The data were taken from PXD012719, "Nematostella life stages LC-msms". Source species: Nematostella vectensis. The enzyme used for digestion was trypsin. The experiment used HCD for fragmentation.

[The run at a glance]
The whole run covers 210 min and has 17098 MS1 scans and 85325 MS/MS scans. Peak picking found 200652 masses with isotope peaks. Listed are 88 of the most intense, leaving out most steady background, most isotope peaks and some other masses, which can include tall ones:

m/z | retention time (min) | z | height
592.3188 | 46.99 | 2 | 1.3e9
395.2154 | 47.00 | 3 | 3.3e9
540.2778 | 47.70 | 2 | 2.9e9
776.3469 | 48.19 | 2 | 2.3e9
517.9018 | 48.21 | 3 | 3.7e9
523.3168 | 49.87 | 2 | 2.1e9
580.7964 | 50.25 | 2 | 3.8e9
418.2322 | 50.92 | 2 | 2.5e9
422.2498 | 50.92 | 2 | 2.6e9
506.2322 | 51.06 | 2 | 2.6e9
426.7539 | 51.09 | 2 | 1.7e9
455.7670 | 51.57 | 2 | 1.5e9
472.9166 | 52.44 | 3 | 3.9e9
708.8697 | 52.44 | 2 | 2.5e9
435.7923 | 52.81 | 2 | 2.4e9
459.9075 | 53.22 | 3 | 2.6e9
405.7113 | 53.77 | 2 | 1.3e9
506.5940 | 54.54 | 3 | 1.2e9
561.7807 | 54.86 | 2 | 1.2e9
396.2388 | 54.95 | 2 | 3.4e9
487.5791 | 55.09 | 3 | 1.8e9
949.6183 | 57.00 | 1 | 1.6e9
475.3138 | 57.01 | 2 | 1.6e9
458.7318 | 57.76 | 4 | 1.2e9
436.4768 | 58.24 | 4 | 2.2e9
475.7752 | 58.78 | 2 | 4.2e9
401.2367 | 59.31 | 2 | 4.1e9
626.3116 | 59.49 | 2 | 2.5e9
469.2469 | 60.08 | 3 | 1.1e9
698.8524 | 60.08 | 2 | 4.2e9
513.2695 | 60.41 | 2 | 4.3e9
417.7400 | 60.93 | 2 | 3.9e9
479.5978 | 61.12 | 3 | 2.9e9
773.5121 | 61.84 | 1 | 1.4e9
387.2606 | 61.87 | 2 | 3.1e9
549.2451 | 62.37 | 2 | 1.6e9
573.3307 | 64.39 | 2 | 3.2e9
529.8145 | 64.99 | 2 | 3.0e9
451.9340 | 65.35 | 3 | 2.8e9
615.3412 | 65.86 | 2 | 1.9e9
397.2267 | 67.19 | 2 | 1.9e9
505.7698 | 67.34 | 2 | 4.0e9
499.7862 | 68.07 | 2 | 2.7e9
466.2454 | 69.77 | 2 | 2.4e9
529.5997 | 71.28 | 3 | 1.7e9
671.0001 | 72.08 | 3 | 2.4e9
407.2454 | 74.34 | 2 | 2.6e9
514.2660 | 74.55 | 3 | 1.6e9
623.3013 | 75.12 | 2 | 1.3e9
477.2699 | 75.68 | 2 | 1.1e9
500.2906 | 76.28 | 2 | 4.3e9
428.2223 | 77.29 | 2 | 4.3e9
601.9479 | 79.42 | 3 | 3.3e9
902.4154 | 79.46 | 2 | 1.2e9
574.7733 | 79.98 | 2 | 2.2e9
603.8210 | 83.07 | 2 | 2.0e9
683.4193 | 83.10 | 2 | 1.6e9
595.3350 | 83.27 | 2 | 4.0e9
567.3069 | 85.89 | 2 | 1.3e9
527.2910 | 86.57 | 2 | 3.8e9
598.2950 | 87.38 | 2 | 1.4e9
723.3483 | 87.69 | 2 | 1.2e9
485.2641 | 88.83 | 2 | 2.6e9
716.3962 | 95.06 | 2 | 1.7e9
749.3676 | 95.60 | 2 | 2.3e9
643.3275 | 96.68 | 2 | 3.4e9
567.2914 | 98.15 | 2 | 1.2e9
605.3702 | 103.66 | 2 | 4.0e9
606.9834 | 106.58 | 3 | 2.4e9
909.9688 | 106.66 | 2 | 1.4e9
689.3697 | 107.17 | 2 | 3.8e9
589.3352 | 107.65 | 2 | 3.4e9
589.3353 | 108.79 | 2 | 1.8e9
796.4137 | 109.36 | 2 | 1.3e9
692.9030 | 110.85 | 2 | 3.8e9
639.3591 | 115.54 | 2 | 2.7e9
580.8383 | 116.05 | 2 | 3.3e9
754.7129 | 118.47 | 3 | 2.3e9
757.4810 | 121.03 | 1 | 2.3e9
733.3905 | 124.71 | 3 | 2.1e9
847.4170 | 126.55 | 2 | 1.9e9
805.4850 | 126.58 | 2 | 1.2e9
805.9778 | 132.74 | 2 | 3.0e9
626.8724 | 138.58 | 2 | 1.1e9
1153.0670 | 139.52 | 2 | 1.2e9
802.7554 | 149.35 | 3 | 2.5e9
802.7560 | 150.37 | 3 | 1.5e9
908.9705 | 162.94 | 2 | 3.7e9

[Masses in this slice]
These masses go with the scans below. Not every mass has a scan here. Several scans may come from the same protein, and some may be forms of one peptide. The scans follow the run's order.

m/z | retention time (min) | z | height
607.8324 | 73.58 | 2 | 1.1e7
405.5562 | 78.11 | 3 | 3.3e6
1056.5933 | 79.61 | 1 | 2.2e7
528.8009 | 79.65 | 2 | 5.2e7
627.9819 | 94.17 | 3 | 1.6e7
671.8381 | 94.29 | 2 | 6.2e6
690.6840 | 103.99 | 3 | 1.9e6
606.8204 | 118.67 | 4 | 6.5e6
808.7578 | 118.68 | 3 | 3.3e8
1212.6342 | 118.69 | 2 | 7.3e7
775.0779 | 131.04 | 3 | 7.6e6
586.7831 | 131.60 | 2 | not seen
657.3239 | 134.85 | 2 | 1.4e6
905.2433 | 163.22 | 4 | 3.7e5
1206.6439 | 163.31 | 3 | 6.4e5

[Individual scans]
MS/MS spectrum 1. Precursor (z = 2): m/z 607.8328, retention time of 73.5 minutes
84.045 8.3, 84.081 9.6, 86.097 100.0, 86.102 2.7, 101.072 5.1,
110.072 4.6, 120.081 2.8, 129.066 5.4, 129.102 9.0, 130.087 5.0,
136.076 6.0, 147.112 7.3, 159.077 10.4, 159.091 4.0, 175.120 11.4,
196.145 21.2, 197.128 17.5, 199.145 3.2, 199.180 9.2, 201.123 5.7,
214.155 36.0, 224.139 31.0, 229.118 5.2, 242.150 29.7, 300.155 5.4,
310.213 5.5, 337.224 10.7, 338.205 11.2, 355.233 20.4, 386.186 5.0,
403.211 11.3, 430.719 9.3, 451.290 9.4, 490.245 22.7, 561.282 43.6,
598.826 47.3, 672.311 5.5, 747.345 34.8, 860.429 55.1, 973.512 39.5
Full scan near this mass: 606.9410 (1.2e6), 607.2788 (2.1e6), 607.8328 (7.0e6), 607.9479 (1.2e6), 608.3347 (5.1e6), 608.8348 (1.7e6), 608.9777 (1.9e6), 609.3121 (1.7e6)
Annotated peaks:
84.05,Imm-Q-17
86.10,Imm-L/I
101.07,a1
159.08,int. AS
175.12,y1
214.16,a2
224.14,b2-18
242.15,b2
300.16,int. IE[+57.0215]
337.22,b3-18
338.21,b3-17
355.23,b3
386.19,y3-17
403.21,y3
430.72,y7^2
451.29,b4-17
490.25,y4
561.28,y5
598.83,parent-18^2
747.35,y6
860.43,y7
973.51,y8
Putative IDs: {"QLIIE[+57.0215]ASPMR": "90%"}

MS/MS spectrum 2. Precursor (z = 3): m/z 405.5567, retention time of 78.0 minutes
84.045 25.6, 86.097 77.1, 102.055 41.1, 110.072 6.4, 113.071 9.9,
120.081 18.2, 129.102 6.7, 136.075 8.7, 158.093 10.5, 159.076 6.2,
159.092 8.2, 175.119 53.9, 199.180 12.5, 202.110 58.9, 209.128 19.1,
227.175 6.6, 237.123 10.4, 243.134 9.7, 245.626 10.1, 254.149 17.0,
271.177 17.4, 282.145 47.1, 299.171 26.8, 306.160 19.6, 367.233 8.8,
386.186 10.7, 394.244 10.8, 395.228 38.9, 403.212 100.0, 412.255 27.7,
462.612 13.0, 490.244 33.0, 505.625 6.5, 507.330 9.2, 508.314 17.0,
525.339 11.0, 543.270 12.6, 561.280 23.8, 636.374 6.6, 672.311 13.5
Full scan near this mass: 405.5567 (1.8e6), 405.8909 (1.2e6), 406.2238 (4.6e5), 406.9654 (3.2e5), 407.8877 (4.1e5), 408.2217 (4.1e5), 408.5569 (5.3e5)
Same neutral mass as scan 1, in a different charge state, but 5 min later. A modification may sit on another residue here, which would move the fragments between the two sites. Recurring here: that scan's y1, y3, y4 and y5.
Annotated peaks:
84.05,Imm-E-18
86.10,Imm-L/I
102.06,Imm-E
158.09,a1
159.08,int. AS
175.12,y1
199.18,int. LI-28
202.11,y3^2
227.18,int. LI
243.13,int. IE
245.63,y4^2
271.18,a2
282.15,b2-17
299.17,b2
306.16,y2
386.19,y3-17
394.24,b3-18
395.23,b3-17
403.21,y3
412.26,b3
490.24,y4
507.33,b4-18
508.31,b4-17
525.34,b4
543.27,y5-18
561.28,y5
636.37,b5-18
672.31,y6-18
Putative IDs: {"[+57.0215]-QLIIEASPMR": "65%", "anything else": "35%"}

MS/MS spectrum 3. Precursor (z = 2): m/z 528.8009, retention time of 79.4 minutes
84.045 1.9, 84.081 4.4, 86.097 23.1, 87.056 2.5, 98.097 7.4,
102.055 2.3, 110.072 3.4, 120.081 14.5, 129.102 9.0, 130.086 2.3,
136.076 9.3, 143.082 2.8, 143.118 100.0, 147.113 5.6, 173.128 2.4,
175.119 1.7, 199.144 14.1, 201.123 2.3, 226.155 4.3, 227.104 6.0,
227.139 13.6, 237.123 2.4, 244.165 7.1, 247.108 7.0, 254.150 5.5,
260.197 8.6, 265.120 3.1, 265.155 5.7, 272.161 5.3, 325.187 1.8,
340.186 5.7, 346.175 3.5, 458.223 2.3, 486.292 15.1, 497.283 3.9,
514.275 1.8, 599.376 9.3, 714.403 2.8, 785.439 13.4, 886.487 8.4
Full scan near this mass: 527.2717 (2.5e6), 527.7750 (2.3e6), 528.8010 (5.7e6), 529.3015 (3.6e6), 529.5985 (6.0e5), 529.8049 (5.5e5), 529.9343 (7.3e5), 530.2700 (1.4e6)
Annotated peaks:
84.05,Imm-E-18
84.08,Imm-K-17
86.10,Imm-L/I
102.06,Imm-E
129.10,y1-18
130.09,y1-17
143.12,a1
147.11,y1
227.10,int. PE
244.17,a2
254.15,b2-18
260.20,y2
272.16,b2
325.19,b3-18
340.19,int. LPE
458.22,b4
486.29,y4
599.38,y5
714.40,y6
785.44,y7
886.49,y8
Putative IDs: {"[+57.0215]-LTADLPELK": "85%", "anything else": "15%"}

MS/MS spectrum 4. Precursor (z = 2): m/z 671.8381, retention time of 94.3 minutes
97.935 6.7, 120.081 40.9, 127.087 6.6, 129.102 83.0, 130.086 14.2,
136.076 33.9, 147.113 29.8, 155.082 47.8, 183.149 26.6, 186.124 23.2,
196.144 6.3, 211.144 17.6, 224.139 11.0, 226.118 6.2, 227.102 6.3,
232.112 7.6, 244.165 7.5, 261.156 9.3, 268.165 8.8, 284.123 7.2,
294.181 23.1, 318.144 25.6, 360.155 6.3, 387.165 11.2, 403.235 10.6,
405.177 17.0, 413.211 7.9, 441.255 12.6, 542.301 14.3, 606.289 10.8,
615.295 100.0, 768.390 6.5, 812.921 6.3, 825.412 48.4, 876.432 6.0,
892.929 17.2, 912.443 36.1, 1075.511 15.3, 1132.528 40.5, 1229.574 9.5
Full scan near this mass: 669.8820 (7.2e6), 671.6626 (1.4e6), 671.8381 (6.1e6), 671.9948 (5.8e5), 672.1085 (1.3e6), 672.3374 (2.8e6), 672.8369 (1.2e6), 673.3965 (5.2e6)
Annotated peaks:
120.08,Imm-F
127.09,int. PG-28
129.10,y1-18
130.09,y1-17
136.08,Imm-Y
147.11,y1
155.08,int. PG
183.15,a2
211.14,b2
268.17,b3
284.12,int. PE[+57.0215]
294.18,y2
318.14,int. PGY
405.18,int. PGYS
413.21,y6^2
542.30,y4
606.29,y10-18^2
615.30,y10^2
825.41,y6
912.44,y7
1075.51,y8
1132.53,y9
1229.57,y10
Putative IDs: {"LPGYSPE[+57.0215]TFFK": "75%", "anything else": "25%"}

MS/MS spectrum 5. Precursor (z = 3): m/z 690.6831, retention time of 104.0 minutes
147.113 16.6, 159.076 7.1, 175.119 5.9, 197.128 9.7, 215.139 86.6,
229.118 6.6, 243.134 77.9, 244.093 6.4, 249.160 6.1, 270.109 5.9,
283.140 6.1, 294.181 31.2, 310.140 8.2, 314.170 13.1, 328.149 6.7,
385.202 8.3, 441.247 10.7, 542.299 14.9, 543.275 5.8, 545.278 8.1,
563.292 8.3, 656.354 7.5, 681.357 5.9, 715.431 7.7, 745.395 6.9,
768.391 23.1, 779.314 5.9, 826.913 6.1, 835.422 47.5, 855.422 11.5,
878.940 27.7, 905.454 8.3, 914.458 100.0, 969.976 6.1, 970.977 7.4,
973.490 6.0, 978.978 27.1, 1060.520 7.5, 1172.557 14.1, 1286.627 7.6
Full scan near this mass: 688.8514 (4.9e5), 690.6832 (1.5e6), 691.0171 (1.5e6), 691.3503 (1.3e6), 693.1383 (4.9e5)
Annotated peaks:
147.11,y1
159.08,int. AS
215.14,a2
243.13,b2
294.18,y2
310.14,int. PET-18
314.17,b3
328.15,int. PET
385.20,int. PMR
441.25,y3
542.30,y4
768.39,y6
826.91,y14-17^2
835.42,y14^2
855.42,y7
878.94,y15^2
905.45,y16-18^2
914.46,y16^2
969.98,y17-18^2
978.98,y17^2
1172.56,y10
Putative IDs: {"IEASPMRLPGYSPETFFK": "99%"}

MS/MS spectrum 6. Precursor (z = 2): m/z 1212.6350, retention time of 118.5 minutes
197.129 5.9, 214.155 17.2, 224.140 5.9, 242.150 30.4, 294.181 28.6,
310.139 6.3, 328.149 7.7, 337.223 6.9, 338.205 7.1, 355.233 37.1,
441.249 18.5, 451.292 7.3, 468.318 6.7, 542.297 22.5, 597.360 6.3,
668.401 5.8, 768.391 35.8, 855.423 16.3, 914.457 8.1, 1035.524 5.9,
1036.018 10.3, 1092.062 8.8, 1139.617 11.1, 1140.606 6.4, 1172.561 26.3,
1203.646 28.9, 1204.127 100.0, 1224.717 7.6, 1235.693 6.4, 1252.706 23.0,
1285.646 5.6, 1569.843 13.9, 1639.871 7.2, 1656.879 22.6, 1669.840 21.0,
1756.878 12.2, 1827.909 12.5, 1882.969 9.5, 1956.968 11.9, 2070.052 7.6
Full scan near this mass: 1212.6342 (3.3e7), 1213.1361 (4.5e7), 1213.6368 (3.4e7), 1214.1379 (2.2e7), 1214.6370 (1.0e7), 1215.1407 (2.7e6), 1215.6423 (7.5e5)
Against scan 5, the neutral mass is about 354.23 Da heavier. Shared peaks include that scan's y2, y3, y4, y6, y7, y10 and y16^2. Moved by the same mass: scan 5's b2 to 597.36 (b5 here), b3 to 668.40 (b6 here).
Annotated peaks:
214.16,a2
224.14,b2-18
242.15,b2
294.18,y2
310.14,int. PET-18
328.15,int. PET
337.22,b3-18
338.21,b3-17
355.23,b3
441.25,y3
451.29,b4-17
468.32,b4
542.30,y4
597.36,b5
668.40,b6
768.39,y6
855.42,y7
914.46,y16^2
1035.52,y18^2
1036.02,y18^2+i
1092.06,y19^2
1139.62,b10
1172.56,y10
1204.13,parent-17^2
1224.72,a11
1252.71,b11
1285.65,y11
1569.84,b14
1656.88,b15
1669.84,y14
1756.88,y15
1827.91,y16
1882.97,b17
1956.97,y17
2070.05,y18
Putative IDs: {"QLIIEASPMRLPGYSPETFFK": "99%"}

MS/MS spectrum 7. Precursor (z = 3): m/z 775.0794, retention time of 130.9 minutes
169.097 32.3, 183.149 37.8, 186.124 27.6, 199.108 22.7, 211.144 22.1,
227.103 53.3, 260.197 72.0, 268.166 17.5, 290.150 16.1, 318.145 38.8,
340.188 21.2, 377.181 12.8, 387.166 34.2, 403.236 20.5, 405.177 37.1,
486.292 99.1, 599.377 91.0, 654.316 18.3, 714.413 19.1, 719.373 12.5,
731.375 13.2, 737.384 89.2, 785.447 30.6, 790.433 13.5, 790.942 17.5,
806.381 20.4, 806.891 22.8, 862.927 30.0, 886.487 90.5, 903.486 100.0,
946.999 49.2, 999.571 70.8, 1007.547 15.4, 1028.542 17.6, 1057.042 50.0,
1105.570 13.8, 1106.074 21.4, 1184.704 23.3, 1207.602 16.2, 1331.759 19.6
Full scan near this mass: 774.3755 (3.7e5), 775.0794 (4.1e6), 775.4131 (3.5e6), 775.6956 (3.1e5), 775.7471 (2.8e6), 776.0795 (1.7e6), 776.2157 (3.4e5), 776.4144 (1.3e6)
Compared with scan 3, this peptide measures about 1266.63 Da heavier. Recurring here: scan 3's y2, y4, y5, y7 and y8.
Annotated peaks:
183.15,a2
199.11,int. PE-28
211.14,b2
227.10,int. PE
260.20,y2
268.17,b3
318.15,int. PGY
340.19,int. LPE
405.18,int. PGYS
486.29,y4
599.38,y5
654.32,b11-17^2
719.37,b12^2
737.38,y19^3
785.45,y7
790.43,y13^2
862.93,b15^2
886.49,y8
903.49,y15^2
947.00,y16^2
999.57,y9
1028.54,y17^2
1057.04,y18^2
1105.57,y19^2
1106.07,y19^2+i
1331.76,y11
Putative IDs: {"LPGYSPETFFK[+57.0215]LTADLPELK": "75%", "anything else": "25%"}

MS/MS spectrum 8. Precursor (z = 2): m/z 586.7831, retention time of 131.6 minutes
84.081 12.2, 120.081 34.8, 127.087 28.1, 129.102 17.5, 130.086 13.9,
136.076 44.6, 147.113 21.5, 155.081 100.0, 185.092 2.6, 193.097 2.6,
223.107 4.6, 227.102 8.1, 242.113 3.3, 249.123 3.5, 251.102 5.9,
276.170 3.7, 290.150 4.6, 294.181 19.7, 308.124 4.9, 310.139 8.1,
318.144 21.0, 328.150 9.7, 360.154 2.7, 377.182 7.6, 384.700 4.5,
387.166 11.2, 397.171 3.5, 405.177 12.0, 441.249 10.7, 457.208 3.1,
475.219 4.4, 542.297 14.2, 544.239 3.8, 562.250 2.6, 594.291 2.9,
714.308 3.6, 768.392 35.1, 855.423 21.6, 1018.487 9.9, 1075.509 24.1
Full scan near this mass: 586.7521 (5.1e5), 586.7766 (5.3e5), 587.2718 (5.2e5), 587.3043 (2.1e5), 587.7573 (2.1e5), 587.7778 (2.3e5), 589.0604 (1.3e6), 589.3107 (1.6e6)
Compared with scan 5, the neutral mass is about 897.48 Da lighter. The peaks in common include that scan's y1, y2, y3, y4, y6 and y7.
Annotated peaks:
84.08,Imm-K-17
120.08,Imm-F
127.09,a2
129.10,y1-18
130.09,y1-17
136.08,Imm-Y
147.11,y1
155.08,b2
185.09,int. SP
223.11,int. YS-28
227.10,int. PE
249.12,int. TF
251.10,int. YS
276.17,y2-18
290.15,a3
294.18,y2
308.12,int. GYS
310.14,int. PET-18
318.14,b3
328.15,int. PET
377.18,a4
384.70,y6^2
387.17,b4-18
405.18,b4
441.25,y3
475.22,int. PETF
542.30,y4
714.31,b7-18
768.39,y6
855.42,y7
1018.49,y8
1075.51,y9
Putative IDs: {"PGYSPETFFK": "99%"}

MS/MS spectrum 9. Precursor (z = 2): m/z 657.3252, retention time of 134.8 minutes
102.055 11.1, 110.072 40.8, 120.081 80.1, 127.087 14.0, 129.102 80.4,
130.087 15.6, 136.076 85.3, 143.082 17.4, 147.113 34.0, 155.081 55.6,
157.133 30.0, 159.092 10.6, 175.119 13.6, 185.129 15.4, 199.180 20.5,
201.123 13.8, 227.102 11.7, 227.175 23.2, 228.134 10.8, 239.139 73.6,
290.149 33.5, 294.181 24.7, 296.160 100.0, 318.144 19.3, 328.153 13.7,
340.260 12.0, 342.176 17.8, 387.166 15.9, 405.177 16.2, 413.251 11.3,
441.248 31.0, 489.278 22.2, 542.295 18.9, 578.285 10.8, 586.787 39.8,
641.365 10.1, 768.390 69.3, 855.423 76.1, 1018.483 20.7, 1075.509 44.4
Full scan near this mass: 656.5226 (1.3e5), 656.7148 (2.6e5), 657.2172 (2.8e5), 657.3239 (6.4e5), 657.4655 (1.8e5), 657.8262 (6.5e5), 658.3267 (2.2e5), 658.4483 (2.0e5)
Against scan 8, this peptide measures about 141.08 Da heavier. Shared peaks include scan 8's y1, y2, y3, y4, y6, y7, y8 and y9. Moved by the same mass: that scan's b2 to 296.16 (b3 here).
Annotated peaks:
102.06,Imm-E
120.08,Imm-F
127.09,int. PG-28
129.10,y1-18
130.09,y1-17
136.08,Imm-Y
147.11,y1
155.08,int. PG
227.10,int. PE
239.14,b2
294.18,y2
296.16,b3
318.14,int. PGY
405.18,int. PGYS
441.25,y3
542.30,y4
586.79,y10^2
768.39,y6
855.42,y7
1018.48,y8
1075.51,y9
Putative IDs: {"[+27.9949]-LPGYSPETFFK": "85%", "anything else": "15%"}

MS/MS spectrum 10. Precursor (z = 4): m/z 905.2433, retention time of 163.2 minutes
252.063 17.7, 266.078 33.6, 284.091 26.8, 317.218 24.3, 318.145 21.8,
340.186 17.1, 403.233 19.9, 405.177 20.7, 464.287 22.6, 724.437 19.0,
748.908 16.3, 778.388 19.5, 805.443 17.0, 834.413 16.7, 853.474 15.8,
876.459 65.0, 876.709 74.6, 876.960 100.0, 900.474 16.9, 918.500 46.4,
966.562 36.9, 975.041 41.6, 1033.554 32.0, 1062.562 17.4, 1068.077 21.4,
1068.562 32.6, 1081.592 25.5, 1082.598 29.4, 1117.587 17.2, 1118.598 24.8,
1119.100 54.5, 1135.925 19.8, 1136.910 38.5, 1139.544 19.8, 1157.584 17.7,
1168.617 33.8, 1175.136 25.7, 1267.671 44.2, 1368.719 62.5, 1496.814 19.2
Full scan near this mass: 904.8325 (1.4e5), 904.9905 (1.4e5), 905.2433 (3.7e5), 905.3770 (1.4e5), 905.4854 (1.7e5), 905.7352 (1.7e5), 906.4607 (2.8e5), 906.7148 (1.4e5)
Annotated peaks:
317.22,y3
318.15,int. PGY
340.19,int. LPE
405.18,int. PGYS
464.29,y4
724.44,y6
748.91,y12^2
805.44,y13^2
834.41,b15^2
853.47,y7
876.46,y30^4
876.71,y30^4+i
876.96,y30^4+2i
900.47,parent-17^4
918.50,y15^2
966.56,y8
975.04,y16^2
1033.55,y26^3
1062.56,y27^3
1068.08,y18^2
1081.59,y9
1082.60,y9+i
1118.60,y19^2
1119.10,y19^2+i
1135.93,y29^3
1139.54,b10
1267.67,y10
1368.72,y11
1496.81,y12
Putative IDs: {"LPGYSPETFFKLTADLPELKTWDLEFLFGIK with an M+2 precursor": "90%"}

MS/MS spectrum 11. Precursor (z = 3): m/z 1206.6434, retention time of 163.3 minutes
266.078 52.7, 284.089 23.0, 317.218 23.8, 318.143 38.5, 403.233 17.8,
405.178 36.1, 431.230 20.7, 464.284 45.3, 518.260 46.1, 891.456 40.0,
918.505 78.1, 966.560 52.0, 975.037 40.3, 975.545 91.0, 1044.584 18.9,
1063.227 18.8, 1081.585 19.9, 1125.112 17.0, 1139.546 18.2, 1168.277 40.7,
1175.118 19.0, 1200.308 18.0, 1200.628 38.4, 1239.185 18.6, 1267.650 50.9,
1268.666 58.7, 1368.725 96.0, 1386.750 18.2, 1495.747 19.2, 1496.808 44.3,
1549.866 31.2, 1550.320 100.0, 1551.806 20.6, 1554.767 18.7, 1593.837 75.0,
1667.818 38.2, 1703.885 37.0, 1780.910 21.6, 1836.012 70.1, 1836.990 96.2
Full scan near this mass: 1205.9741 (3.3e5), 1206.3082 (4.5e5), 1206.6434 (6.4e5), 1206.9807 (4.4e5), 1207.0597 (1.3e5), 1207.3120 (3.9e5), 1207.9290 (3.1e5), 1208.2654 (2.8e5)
Annotated peaks:
317.22,y3
318.14,int. PGY
403.23,a4
405.18,int. PGYS
431.23,b4
464.28,y4
518.26,b5
918.51,y15^2
966.56,y8
975.04,y16^2
975.55,y16^2+i
1081.59,y9
1139.55,b10
1168.28,y30^3
1175.12,b21^2
1200.31,parent-17^3
1239.19,y21^2
1267.65,b11
1368.73,y11
1496.81,y12
1667.82,b15
1780.91,b16
1836.01,y15
Putative IDs: {"LPGYSPETFFKLTADLPELKTWDLEFLFGIK with an M+2 precursor": "90%"}

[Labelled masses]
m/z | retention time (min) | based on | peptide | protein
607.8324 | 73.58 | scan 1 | QLIIE[+57.0215]ASPMR | Vitellogenin (A7S177)
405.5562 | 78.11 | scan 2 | [+57.0215]-QLIIEASPMR (uncertain) | Vitellogenin (A7S177), if the peptide is right
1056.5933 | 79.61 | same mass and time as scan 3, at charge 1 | [+57.0215]-LTADLPELK | Vitellogenin (A7S177)
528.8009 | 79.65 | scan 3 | [+57.0215]-LTADLPELK | Vitellogenin (A7S177)
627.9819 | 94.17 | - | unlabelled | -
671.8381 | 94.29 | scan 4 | LPGYSPE[+57.0215]TFFK (uncertain) | Vitellogenin (A7S177), if the peptide is right
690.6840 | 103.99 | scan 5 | IEASPMRLPGYSPETFFK | Vitellogenin (A7S177)
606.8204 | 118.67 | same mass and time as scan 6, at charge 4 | QLIIEASPMRLPGYSPETFFK | Vitellogenin (A7S177)
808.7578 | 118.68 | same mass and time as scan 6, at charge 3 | QLIIEASPMRLPGYSPETFFK | Vitellogenin (A7S177)
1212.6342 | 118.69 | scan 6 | QLIIEASPMRLPGYSPETFFK | Vitellogenin (A7S177)
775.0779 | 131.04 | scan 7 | LPGYSPETFFK[+57.0215]LTADLPELK (uncertain) | Vitellogenin (A7S177), if the peptide is right
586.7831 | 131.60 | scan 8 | PGYSPETFFK | Vitellogenin (A7S177)
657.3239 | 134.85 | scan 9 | [+27.9949]-LPGYSPETFFK | Vitellogenin (A7S177)
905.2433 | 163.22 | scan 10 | LPGYSPETFFKLTADLPELKTWDLEFLFGIK with an M+2 precursor | Vitellogenin (A7S177)
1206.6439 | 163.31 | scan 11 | LPGYSPETFFKLTADLPELKTWDLEFLFGIK with an M+2 precursor | Vitellogenin (A7S177)

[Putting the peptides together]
- Scans 1, 3, 5, 6, 8, 9, 10 and 11: 7 peptides of Vitellogenin (NEMVEDRAFT_v1g205229, A7S177). These scans cover residues 1163-1203 of its 1488 residues. Scans 2, 4 and 7 may belong here too.